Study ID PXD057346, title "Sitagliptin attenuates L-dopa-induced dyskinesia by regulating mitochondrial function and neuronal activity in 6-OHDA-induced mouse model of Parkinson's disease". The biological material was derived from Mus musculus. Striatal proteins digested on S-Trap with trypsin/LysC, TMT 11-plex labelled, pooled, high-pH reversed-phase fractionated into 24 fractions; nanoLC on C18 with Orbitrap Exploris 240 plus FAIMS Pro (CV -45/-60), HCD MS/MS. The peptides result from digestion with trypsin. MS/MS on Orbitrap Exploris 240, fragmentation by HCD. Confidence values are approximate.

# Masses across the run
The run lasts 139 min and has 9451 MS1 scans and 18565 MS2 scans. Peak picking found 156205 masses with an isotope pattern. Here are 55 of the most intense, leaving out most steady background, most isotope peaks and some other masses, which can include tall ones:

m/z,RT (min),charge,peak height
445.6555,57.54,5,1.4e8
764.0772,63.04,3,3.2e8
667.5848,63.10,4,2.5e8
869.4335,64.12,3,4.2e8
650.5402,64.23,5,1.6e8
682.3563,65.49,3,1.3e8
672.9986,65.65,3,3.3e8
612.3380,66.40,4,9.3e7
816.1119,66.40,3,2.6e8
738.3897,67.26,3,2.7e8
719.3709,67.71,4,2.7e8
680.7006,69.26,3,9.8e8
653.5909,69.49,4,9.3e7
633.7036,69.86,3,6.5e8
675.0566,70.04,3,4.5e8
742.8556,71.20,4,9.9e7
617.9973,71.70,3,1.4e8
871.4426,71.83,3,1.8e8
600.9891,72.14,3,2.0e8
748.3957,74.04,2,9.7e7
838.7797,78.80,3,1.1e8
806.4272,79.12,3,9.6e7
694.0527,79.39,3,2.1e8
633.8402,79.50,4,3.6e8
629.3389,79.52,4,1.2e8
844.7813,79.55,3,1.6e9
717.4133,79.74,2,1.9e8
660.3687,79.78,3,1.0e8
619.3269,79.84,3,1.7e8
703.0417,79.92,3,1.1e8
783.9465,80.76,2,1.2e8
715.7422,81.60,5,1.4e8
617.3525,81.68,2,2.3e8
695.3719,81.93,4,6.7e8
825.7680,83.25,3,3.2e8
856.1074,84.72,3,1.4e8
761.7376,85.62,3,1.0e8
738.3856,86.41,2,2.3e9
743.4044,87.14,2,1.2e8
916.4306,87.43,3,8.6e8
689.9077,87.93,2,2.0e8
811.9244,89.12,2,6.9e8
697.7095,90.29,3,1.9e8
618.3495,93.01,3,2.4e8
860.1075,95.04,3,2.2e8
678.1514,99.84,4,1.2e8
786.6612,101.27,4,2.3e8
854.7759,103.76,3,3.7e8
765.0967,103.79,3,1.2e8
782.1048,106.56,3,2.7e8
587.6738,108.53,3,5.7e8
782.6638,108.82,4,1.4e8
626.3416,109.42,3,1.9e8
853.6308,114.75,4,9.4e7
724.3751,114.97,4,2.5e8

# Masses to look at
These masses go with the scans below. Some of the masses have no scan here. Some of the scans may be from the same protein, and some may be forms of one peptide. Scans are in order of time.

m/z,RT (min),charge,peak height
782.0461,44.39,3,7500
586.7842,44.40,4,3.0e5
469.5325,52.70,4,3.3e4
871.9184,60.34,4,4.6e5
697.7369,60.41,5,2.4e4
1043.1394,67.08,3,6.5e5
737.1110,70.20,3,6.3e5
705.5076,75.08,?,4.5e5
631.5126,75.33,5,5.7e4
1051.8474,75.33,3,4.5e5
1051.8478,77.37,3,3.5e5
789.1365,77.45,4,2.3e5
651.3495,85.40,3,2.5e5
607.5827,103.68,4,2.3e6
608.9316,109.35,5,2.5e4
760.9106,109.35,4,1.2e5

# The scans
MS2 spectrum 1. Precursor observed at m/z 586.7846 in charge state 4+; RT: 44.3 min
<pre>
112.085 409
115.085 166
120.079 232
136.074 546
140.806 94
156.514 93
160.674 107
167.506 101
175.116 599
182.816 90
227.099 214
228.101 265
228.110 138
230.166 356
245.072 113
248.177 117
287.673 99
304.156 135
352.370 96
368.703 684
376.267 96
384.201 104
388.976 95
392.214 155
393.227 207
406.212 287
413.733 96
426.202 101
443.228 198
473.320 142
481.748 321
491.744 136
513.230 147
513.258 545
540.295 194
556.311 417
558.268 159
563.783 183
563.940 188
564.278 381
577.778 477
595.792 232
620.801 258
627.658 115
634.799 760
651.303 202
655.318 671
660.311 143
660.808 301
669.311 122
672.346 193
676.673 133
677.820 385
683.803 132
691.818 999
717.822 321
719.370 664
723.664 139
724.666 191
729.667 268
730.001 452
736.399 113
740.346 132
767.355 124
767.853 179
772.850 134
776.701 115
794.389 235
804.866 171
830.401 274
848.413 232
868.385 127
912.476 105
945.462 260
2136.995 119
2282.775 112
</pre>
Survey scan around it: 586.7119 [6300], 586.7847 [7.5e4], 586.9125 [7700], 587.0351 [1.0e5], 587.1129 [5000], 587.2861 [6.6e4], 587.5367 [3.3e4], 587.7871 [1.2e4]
Candidate: [+229.1629]-YFDRVDENNPEYLRER (99%)
Annotated peaks: 112.085 = imm R-17, 120.079 = imm F, 136.074 = imm Y, 175.116 = y(1), 227.099 = int(PE), 230.166 = intact tag, 245.072 = int(DE), 304.156 = y(2), 368.703 = y(5)^2+, 393.227 = b(1), 406.212 = b(4)^2+, 443.228 = y(3)-17, 481.748 = y(7)^2+, 513.258 = b(6)^2+, 540.295 = b(2), 556.311 = y(4)-17, 563.940 = y(13)^3+, 564.278 = y(13)^3+ iso1, 577.778 = b(7)^2+, 595.792 = y(9)^2+, 634.799 = b(8)^2+, 651.303 = y(15)^3+, 655.318 = b(3), 660.311 = y(10)^2+, 691.818 = b(9)^2+, 717.822 = y(11)^2+, 719.370 = y(5)-17, 736.399 = y(5), 740.346 = b(10)^2+, 767.355 = y(12)^2+, 767.853 = y(12)^2+ iso1, 794.389 = b(4)-17, 804.866 = b(11)^2+, 848.413 = y(6)-17, 945.462 = y(7)-17

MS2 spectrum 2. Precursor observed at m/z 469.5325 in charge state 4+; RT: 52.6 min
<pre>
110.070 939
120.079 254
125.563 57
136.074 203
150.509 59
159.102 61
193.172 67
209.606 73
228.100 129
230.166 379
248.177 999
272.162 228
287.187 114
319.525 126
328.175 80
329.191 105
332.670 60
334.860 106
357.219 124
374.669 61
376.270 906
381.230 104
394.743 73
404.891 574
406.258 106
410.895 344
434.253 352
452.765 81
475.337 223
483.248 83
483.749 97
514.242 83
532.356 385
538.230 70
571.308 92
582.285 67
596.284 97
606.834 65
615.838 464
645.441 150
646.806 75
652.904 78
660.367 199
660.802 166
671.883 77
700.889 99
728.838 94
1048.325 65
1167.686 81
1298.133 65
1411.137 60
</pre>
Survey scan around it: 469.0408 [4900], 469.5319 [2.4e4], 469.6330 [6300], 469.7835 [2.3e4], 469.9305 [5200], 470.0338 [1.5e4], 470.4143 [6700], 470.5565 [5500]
Candidate: not identified

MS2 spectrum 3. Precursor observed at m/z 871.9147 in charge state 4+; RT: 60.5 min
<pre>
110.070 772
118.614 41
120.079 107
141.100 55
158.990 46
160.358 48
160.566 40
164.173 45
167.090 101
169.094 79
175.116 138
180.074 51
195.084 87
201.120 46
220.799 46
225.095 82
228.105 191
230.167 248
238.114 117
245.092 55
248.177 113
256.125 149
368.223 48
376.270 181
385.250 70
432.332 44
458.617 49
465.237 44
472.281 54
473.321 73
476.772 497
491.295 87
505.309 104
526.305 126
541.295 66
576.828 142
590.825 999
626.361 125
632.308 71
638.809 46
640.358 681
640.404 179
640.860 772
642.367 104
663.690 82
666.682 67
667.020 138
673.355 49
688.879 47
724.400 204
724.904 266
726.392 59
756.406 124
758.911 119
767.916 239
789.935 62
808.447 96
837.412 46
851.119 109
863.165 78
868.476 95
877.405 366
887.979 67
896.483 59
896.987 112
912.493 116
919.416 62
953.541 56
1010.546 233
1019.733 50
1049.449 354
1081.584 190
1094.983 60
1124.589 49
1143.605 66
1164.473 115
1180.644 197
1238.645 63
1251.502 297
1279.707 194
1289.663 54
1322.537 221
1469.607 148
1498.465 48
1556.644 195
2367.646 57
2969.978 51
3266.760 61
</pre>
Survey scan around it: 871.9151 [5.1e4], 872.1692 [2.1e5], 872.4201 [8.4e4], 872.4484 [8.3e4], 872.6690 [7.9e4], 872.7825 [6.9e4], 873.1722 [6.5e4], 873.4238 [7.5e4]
Candidate: [+229.1629]-K[+229.1629]YSDVEVPASVTGHSFASDGDSGTC[+57.0215]SPLR (90%)
Annotated peaks: 110.070 = imm H, 120.079 = imm F, 141.100 = int(PA-28), 167.090 = int(GH-28), 169.094 = int(PA), 175.116 = y(1), 195.084 = int(GH), 201.120 = int(VT), 225.095 = int(HS), 230.167 = intact tag, 238.114 = int(PAS-18), 256.125 = int(PAS), 368.223 = y(3)-17, 385.250 = y(3), 472.281 = y(4), 476.772 = b(4)^2+, 526.305 = b(5)^2+, 590.825 = b(6)^2+, 632.308 = y(5), 640.358 = b(7)^2+, 640.860 = b(7)^2+ iso1, 688.879 = b(8)^2+, 724.400 = b(9)^2+, 724.904 = b(9)^2+ iso1, 758.911 = b(10)-18^2+, 767.916 = b(10)^2+, 808.447 = b(11)-18^2+, 877.405 = y(8), 887.979 = b(13)-17^2+, 896.483 = b(13)^2+, 896.987 = b(13)^2+ iso1, 1049.449 = y(10), 1164.473 = y(11), 1180.644 = b(6), 1251.502 = y(12), 1279.707 = b(7), 1322.537 = y(13), 1469.607 = y(14), 1556.644 = y(15)

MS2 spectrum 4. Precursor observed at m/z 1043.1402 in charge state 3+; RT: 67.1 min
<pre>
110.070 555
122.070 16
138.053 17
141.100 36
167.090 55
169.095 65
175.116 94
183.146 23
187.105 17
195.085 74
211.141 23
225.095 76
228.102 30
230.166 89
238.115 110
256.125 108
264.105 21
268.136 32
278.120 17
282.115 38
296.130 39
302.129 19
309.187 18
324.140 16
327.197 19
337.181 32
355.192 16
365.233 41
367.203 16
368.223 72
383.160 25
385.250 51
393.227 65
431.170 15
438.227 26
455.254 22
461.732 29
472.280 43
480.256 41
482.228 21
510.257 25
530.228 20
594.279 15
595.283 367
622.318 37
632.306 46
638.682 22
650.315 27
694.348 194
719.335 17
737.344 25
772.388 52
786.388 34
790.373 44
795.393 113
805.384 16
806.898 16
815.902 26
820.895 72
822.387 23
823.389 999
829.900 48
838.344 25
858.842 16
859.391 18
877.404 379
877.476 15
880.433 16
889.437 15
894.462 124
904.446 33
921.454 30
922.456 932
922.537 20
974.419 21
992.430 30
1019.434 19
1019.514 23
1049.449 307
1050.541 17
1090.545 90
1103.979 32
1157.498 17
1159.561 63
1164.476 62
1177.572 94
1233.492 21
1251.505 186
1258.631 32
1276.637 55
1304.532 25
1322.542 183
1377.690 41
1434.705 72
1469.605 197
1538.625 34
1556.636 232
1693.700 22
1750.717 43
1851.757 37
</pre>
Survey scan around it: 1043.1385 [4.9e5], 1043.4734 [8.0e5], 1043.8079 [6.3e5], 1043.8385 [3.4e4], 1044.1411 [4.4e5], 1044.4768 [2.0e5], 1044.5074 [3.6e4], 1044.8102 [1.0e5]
Compared with scan 3, the neutral mass is about 357.23 Da lighter. The peaks in common include that scan's y(5), y(8), y(10), y(11), y(12), y(13), y(14) and y(15). Shifted by that mass: that scan's b(7) to 922.456 (b(6) here).
Candidate: [+229.1629]-YSDVEVPASVTGHSFASDGDSGTC[+57.0215]SPLR (99%)
Annotated peaks: 110.070 = imm H, 141.100 = int(PA-28), 167.090 = int(GH-28), 169.095 = int(PA), 175.116 = y(1), 183.146 = int(PL-28), 187.105 = int(SV), 195.085 = int(GH), 211.141 = int(PL), 225.095 = int(HS), 230.166 = intact tag, 238.115 = int(PAS-18), 256.125 = int(PAS), 264.105 = int(GHS-18), 278.120 = int(TGH-18), 282.115 = int(GHS), 296.130 = int(TGH), 302.129 = int(SDV), 355.192 = int(VPAS), 365.233 = a(1), 368.223 = y(3)-17, 383.160 = int(TGHS), 385.250 = y(3), 393.227 = b(1), 431.170 = int(SDVE), 455.254 = y(4)-17, 472.280 = y(4), 480.256 = b(2), 595.283 = b(3), 632.306 = y(5), 694.348 = b(4), 786.388 = b(13)^2+, 790.373 = y(7), 795.393 = a(5), 805.384 = b(5)-18, 820.895 = b(14)-18^2+, 823.389 = b(5), 829.900 = b(14)^2+, 838.344 = y(16)-18^2+, 859.391 = y(8)-18, 877.404 = y(8), 894.462 = a(6), 904.446 = b(6)-18, 922.456 = b(6), 974.419 = y(9)-18, 992.430 = y(9), 1019.434 = y(20)^2+, 1019.514 = b(7), 1049.449 = y(10), 1090.545 = b(8), 1159.561 = b(9)-18, 1164.476 = y(11), 1177.572 = b(9), 1233.492 = y(12)-18, 1251.505 = y(12), 1258.631 = b(10)-18, 1276.637 = b(10), 1304.532 = y(13)-18, 1322.542 = y(13), 1377.690 = b(11), 1434.705 = b(12), 1469.605 = y(14), 1538.625 = y(15)-18, 1556.636 = y(15), 1693.700 = y(16), 1750.717 = y(17), 1851.757 = y(18)

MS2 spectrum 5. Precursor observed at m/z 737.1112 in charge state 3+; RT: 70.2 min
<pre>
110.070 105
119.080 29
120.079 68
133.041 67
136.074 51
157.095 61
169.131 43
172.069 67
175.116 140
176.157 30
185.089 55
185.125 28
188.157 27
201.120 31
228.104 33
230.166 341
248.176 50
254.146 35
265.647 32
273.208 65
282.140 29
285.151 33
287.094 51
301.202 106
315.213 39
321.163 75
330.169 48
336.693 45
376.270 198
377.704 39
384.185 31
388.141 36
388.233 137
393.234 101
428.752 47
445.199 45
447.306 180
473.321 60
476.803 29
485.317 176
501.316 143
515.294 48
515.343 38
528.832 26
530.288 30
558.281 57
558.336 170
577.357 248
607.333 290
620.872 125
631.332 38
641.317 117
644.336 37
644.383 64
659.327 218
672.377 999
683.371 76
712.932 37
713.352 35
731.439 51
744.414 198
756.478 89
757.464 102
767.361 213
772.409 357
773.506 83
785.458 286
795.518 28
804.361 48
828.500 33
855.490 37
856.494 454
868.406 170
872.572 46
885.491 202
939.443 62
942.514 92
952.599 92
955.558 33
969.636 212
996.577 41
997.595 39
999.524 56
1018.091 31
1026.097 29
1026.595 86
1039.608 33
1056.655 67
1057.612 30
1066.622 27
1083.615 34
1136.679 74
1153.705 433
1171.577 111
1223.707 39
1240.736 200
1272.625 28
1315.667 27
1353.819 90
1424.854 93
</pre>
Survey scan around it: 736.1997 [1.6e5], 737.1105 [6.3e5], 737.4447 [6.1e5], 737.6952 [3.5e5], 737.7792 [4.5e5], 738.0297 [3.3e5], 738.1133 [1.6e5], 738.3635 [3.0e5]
Candidate: [+229.1629]-ASIGNIALSPSPVGAIK[+229.1629]R (99%)
Annotated peaks: 157.095 = int(VG), 172.069 = int(GN), 175.116 = y(1), 185.089 = int(SP), 185.125 = int(IA), 201.120 = int(SI), 230.166 = intact tag, 254.146 = int(PVG), 273.208 = a(1), 282.140 = int(PSP), 285.151 = int(IGN), 301.202 = b(1), 388.233 = b(2), 473.321 = a(3), 476.803 = y(7)-17^2+, 485.317 = y(7)^2+, 501.316 = b(3), 515.343 = y(2)-17, 528.832 = y(8)^2+, 558.336 = b(4), 577.357 = y(9)^2+, 620.872 = y(10)^2+, 644.383 = a(5), 672.377 = b(5), 712.932 = y(12)^2+, 756.478 = y(5)-17, 757.464 = a(6), 773.506 = y(5), 785.458 = b(6), 795.518 = int(PVGAIK[+229.1629]), 828.500 = a(7), 856.494 = b(7), 872.572 = y(6), 952.599 = y(7)-17, 1056.655 = y(8), 1136.679 = y(9)-17, 1153.705 = y(9), 1223.707 = y(10)-17, 1240.736 = y(10), 1353.819 = y(11), 1424.854 = y(12)

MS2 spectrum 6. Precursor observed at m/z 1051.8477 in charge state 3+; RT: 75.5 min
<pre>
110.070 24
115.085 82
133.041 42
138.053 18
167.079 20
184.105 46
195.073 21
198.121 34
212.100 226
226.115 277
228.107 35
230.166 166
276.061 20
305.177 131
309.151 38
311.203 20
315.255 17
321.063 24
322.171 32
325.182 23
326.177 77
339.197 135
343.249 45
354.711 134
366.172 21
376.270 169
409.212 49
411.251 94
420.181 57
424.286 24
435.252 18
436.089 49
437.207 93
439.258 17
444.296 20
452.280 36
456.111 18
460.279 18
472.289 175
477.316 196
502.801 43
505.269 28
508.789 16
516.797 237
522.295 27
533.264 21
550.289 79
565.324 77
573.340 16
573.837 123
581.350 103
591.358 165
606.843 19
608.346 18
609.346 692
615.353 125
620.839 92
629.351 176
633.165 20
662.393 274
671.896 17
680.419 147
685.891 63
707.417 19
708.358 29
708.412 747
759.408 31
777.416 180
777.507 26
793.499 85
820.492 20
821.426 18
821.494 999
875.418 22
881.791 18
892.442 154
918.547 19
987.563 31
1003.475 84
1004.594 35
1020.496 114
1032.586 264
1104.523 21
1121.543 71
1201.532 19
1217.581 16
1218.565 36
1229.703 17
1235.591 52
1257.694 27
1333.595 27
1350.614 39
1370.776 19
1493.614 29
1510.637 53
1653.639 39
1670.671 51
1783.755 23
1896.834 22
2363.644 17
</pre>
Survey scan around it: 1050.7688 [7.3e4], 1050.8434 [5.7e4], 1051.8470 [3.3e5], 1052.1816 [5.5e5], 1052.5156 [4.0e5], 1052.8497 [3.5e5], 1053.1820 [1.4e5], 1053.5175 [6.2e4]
Candidate: [+229.1629]-LEHVLPNPQLLC[+57.0215]C[+57.0215]DNTQN[+0.9840]DANTK[+229.1629] (99%)
Annotated peaks: 110.070 = imm H, 133.041 = imm C(cam), 184.105 = int(PN-28), 198.121 = int(PQ-28), 212.100 = int(PN), 226.115 = int(PQ), 230.166 = intact tag, 276.061 = int(C[+57.0215]D), 305.177 = b(3)^2+, 309.151 = int(PNP), 315.255 = a(1), 321.063 = int(C[+57.0215]C[+57.0215]), 325.182 = int(LPN), 339.197 = int(PQL), 343.249 = b(1), 354.711 = b(4)^2+, 366.172 = int(EHV), 376.270 = y(1), 411.251 = b(5)^2+, 436.089 = int(C[+57.0215]C[+57.0215]D), 437.207 = int(PNPQ), 444.296 = a(2), 452.280 = int(PQLL), 472.289 = b(2), 477.316 = y(2), 516.797 = b(7)^2+, 550.289 = int(PNPQL), 565.324 = b(8)^2+, 581.350 = a(3), 591.358 = y(3), 609.346 = b(3), 620.839 = b(9)-17^2+, 629.351 = b(9)^2+, 662.393 = y(4), 680.419 = a(4), 685.891 = b(10)^2+, 708.412 = b(4), 759.408 = y(5)-18, 777.416 = y(5), 793.499 = a(5), 821.494 = b(5), 875.418 = y(6)-17, 892.442 = y(6), 918.547 = b(6), 1003.475 = y(7)-17, 1004.594 = a(7), 1020.496 = y(7), 1032.586 = b(7), 1104.523 = y(8)-17, 1121.543 = y(8), 1217.581 = y(9)-18, 1218.565 = y(9)-17, 1229.703 = a(9), 1235.591 = y(9), 1257.694 = b(9), 1333.595 = y(10)-17, 1350.614 = y(10), 1370.776 = b(10), 1493.614 = y(11)-17, 1510.637 = y(11), 1653.639 = y(12)-17, 1670.671 = y(12), 1783.755 = y(13), 1896.834 = y(14)

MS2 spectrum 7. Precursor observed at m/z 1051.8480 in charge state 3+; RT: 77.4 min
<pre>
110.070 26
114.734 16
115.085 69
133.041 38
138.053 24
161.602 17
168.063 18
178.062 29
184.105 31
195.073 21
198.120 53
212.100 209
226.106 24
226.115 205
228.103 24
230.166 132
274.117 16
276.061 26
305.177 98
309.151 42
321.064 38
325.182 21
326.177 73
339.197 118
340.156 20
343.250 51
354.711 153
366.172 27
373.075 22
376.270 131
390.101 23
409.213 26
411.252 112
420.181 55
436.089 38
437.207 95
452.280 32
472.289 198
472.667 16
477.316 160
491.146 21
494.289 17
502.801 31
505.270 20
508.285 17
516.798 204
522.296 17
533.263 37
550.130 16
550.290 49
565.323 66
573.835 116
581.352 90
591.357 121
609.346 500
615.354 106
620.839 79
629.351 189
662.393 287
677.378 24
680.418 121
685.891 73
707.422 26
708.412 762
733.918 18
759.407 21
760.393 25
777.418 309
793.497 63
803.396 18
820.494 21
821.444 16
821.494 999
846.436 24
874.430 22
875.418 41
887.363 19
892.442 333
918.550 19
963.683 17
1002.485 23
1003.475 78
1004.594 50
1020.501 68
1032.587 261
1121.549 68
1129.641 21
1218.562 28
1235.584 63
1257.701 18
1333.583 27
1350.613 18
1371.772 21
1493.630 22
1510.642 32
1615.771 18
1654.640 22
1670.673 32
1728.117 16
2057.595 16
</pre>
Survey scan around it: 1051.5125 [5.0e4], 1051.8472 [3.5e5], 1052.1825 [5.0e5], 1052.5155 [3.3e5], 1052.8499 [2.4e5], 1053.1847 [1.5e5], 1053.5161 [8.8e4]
Same precursor as scan 6, but 2 min later. Recurring here: scan 6's y(5), y(6), y(7), y(8), y(9), y(10), y(11) and y(12).
Candidate: [+229.1629]-LEHVLPNPQLLC[+57.0215]C[+57.0215]DNTQN[+0.9840]DANTK[+229.1629] (99%)
Annotated peaks: 110.070 = imm H, 133.041 = imm C(cam), 184.105 = int(PN-28), 198.120 = int(PQ-28), 212.100 = int(PN), 226.115 = int(PQ), 230.166 = intact tag, 274.117 = int(LC[+57.0215]), 276.061 = int(C[+57.0215]D), 305.177 = b(3)^2+, 309.151 = int(PNP), 321.064 = int(C[+57.0215]C[+57.0215]), 325.182 = int(LPN), 339.197 = int(PQL), 340.156 = int(NPQ), 343.250 = b(1), 354.711 = b(4)^2+, 366.172 = int(EHV), 376.270 = y(1), 390.101 = int(C[+57.0215]DN), 411.252 = b(5)^2+, 436.089 = int(C[+57.0215]C[+57.0215]D), 437.207 = int(PNPQ), 452.280 = int(PQLL), 472.289 = b(2), 477.316 = y(2), 491.146 = int(C[+57.0215]DNT), 508.285 = b(7)-17^2+, 516.798 = b(7)^2+, 550.130 = int(C[+57.0215]C[+57.0215]DN), 550.290 = int(PNPQL), 565.323 = b(8)^2+, 581.352 = a(3), 591.357 = y(3), 609.346 = b(3), 620.839 = b(9)-17^2+, 629.351 = b(9)^2+, 662.393 = y(4), 677.378 = b(10)-17^2+, 680.418 = a(4), 685.891 = b(10)^2+, 708.412 = b(4), 733.918 = b(11)-17^2+, 759.407 = y(5)-18, 760.393 = y(5)-17, 777.418 = y(5), 793.497 = a(5), 821.494 = b(5), 874.430 = y(6)-18, 875.418 = y(6)-17, 892.442 = y(6), 918.550 = b(6), 1002.485 = y(7)-18, 1003.475 = y(7)-17, 1004.594 = a(7), 1020.501 = y(7), 1032.587 = b(7), 1121.549 = y(8), 1129.641 = b(8), 1218.562 = y(9)-17, 1235.584 = y(9), 1257.701 = b(9), 1333.583 = y(10)-17, 1350.613 = y(10), 1510.642 = y(11), 1670.673 = y(12)

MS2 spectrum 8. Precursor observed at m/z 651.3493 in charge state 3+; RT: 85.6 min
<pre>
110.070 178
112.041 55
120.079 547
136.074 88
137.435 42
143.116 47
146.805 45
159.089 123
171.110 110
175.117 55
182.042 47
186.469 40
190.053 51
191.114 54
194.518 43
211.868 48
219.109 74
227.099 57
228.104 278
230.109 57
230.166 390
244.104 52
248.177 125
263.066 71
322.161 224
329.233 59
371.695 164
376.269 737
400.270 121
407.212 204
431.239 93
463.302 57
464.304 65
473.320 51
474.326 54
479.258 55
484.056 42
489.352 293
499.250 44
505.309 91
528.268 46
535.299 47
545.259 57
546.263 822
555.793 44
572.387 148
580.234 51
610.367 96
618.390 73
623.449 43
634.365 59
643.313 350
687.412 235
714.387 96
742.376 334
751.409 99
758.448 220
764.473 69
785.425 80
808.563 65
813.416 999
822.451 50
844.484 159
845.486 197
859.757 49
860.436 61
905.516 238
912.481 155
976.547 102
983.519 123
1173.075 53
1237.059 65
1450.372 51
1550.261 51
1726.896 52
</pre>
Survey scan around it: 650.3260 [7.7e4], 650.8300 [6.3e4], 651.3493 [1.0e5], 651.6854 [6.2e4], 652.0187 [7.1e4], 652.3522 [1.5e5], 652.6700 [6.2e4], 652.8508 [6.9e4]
Candidate: [+229.1629]-SNDPVAVAFADM[+15.9949]LK[+229.1629] (99%)
Annotated peaks: 120.079 = imm F, 143.116 = int(VA-28), 171.110 = int(VA), 191.114 = int(AF-28), 219.109 = int(AF), 230.166 = intact tag, 263.066 = int(DM[+15.9949]), 376.269 = y(1), 431.239 = b(2), 489.352 = y(2), 546.263 = b(3), 572.387 = y(3)-64, 643.313 = b(4), 687.412 = y(4)-64, 714.387 = a(5), 742.376 = b(5), 751.409 = y(4), 758.448 = y(5)-64, 785.425 = a(6), 813.416 = b(6), 822.451 = y(5), 905.516 = y(6)-64, 912.481 = b(7), 976.547 = y(7)-64, 983.519 = b(8)

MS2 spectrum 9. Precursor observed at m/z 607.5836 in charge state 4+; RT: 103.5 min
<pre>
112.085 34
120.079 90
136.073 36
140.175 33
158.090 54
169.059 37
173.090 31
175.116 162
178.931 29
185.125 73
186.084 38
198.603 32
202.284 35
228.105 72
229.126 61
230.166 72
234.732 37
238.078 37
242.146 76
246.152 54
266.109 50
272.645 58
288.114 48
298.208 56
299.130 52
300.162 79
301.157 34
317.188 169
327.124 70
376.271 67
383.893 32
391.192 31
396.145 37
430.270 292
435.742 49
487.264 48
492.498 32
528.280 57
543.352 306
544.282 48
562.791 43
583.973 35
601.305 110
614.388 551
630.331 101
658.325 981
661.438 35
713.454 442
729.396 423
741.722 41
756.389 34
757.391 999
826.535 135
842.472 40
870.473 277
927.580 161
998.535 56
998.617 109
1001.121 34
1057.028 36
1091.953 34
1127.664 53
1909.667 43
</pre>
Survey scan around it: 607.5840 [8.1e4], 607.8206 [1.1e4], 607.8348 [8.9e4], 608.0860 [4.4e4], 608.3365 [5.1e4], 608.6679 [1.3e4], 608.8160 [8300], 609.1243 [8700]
Candidate: [+229.1629]-AGEGGGVIQGSASEATLVALLAAR (99%)
Annotated peaks: 112.085 = imm R-17, 158.090 = y(1)-17, 173.090 = int(AT), 175.116 = y(1), 185.125 = int(AL), 186.084 = int(QG), 229.126 = y(2)-17, 230.166 = intact tag, 242.146 = int(IQ), 246.152 = y(2), 288.114 = int(ASE), 298.208 = int(ALL), 300.162 = y(3)-17, 317.188 = y(3), 430.270 = y(4), 487.264 = b(3), 543.352 = y(5), 544.282 = b(4), 601.305 = b(5), 614.388 = y(6), 630.331 = a(6), 658.325 = b(6), 713.454 = y(7), 729.396 = a(7), 757.391 = b(7), 826.535 = y(8), 870.473 = b(8), 927.580 = y(9), 998.535 = b(9), 998.617 = y(10), 1127.664 = y(11)

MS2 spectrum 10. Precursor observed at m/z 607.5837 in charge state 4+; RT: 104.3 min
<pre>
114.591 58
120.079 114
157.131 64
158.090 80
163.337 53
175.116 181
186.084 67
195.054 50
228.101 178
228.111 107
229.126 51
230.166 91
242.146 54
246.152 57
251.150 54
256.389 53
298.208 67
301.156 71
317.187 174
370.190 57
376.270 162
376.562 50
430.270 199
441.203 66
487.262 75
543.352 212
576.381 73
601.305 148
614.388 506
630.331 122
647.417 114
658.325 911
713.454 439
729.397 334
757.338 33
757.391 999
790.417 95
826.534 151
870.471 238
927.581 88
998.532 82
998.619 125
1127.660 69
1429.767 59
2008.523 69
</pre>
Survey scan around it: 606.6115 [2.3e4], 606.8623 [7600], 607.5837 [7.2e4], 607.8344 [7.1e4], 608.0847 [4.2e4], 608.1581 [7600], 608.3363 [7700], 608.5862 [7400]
The same precursor as scan 9. Shared peaks include that scan's y(4), y(5), y(6), y(7), y(8), y(9), y(10) and y(11).
Candidate: [+229.1629]-AGEGGGVIQGSASEATLVALLAAR (99%)
Annotated peaks: 158.090 = y(1)-17, 175.116 = y(1), 186.084 = int(QG), 229.126 = y(2)-17, 230.166 = intact tag, 242.146 = int(IQ), 246.152 = y(2), 298.208 = int(ALL), 317.187 = y(3), 430.270 = y(4), 487.262 = b(3), 543.352 = y(5), 601.305 = b(5), 614.388 = y(6), 630.331 = a(6), 658.325 = b(6), 713.454 = y(7), 729.397 = a(7), 757.391 = b(7), 826.534 = y(8), 870.471 = b(8), 927.581 = y(9), 998.532 = b(9), 998.619 = y(10), 1127.660 = y(11), 1429.767 = y(15)

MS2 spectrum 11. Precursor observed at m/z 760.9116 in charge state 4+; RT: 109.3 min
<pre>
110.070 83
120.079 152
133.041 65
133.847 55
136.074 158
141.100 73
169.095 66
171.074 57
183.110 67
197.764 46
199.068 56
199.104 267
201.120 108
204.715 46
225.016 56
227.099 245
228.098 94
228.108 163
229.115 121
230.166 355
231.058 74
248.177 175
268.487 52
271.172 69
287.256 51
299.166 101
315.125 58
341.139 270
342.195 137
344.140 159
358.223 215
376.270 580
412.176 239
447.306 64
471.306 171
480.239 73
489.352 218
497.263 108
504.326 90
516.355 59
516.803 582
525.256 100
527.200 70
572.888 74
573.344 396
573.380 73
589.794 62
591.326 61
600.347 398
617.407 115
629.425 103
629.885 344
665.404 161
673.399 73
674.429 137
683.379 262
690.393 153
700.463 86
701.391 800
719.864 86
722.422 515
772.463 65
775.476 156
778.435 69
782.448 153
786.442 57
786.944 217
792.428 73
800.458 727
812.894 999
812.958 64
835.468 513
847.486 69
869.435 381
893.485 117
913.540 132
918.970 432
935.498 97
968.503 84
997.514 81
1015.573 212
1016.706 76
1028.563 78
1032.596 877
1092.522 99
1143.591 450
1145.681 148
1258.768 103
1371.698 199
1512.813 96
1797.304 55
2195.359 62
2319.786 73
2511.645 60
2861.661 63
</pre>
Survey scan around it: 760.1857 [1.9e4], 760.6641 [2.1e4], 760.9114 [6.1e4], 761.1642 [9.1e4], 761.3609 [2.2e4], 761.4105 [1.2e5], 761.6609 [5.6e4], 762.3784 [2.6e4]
Candidate: [+229.1629]-QLETVLDDLDPENALLPAGFRQK[+229.1629] (99%)
Annotated peaks: 120.079 = imm F, 141.100 = int(PA-28), 169.095 = int(PA), 183.110 = int(TV-18), 199.104 = int(PE-28), 201.120 = int(TV), 227.099 = int(PE), 229.115 = int(LD), 230.166 = intact tag, 231.058 = int(DD), 299.166 = int(NAL), 315.125 = int(ENA), 341.139 = int(PEN), 344.140 = int(LDD), 358.223 = b(1), 376.270 = y(1), 412.176 = int(PENA), 471.306 = b(2), 504.326 = y(2), 516.803 = y(7)^2+, 525.256 = int(PENAL), 573.344 = y(8)^2+, 600.347 = b(3), 629.885 = y(9)^2+, 665.404 = y(10)^2+, 673.399 = a(4), 683.379 = b(4)-18, 701.391 = b(4), 722.422 = y(11)^2+, 772.463 = a(5), 778.435 = y(12)-17^2+, 782.448 = b(5)-18, 786.944 = y(12)^2+, 800.458 = b(5), 835.468 = y(13)^2+, 847.486 = y(5)-17, 913.540 = b(6), 1015.573 = y(7)-17, 1028.563 = b(7), 1032.596 = y(7), 1143.591 = b(8), 1145.681 = y(8), 1258.768 = y(9), 1371.698 = b(10)

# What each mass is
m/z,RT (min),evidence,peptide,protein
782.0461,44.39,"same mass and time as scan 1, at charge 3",[+229.1629]-YFDRVDENNPEYLRER,Add1
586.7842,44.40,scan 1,[+229.1629]-YFDRVDENNPEYLRER,Add1
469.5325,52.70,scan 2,unknown,-
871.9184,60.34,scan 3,[+229.1629]-K[+229.1629]YSDVEVPASVTGHSFASDGDSGTC[+57.0215]SPLR,Add1
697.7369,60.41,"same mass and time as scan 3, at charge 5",[+229.1629]-K[+229.1629]YSDVEVPASVTGHSFASDGDSGTC[+57.0215]SPLR,Add1
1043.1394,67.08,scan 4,[+229.1629]-YSDVEVPASVTGHSFASDGDSGTC[+57.0215]SPLR,Add1
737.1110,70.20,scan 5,[+229.1629]-ASIGNIALSPSPVGAIK[+229.1629]R,a variant or close relative of Sgip1
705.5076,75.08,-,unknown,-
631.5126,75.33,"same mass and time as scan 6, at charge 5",[+229.1629]-LEHVLPNPQLLC[+57.0215]C[+57.0215]DNTQN[+0.9840]DANTK[+229.1629],Sgip1
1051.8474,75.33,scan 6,[+229.1629]-LEHVLPNPQLLC[+57.0215]C[+57.0215]DNTQN[+0.9840]DANTK[+229.1629],Sgip1
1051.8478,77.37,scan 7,[+229.1629]-LEHVLPNPQLLC[+57.0215]C[+57.0215]DNTQN[+0.9840]DANTK[+229.1629],Sgip1
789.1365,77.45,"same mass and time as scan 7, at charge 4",[+229.1629]-LEHVLPNPQLLC[+57.0215]C[+57.0215]DNTQN[+0.9840]DANTK[+229.1629],Sgip1
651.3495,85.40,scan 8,[+229.1629]-SNDPVAVAFADM[+15.9949]LK[+229.1629],Tmod3
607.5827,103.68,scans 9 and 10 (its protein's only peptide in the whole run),[+229.1629]-AGEGGGVIQGSASEATLVALLAAR,Ddc (rests on one peptide)
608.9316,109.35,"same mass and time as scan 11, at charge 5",[+229.1629]-QLETVLDDLDPENALLPAGFRQK[+229.1629],Tmod3
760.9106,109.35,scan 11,[+229.1629]-QLETVLDDLDPENALLPAGFRQK[+229.1629],Tmod3

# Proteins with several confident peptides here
- Scans 1, 3 and 4: 3 peptides of Alpha-adducin (Add1, Q9QYC0). These scans cover residues 24-39 and 406-434 of its 735 residues.
- Scans 5, 6 and 7: 2 peptides of SH3-containing GRB2-like protein 3-interacting protein 1 (Sgip1, Q8VD37) or of its close relatives.
- Scans 8 and 11: 2 peptides of Tropomodulin-3 (Tmod3, Q9JHJ0). These scans cover residues 31-53 and 239-252 of its 352 residues.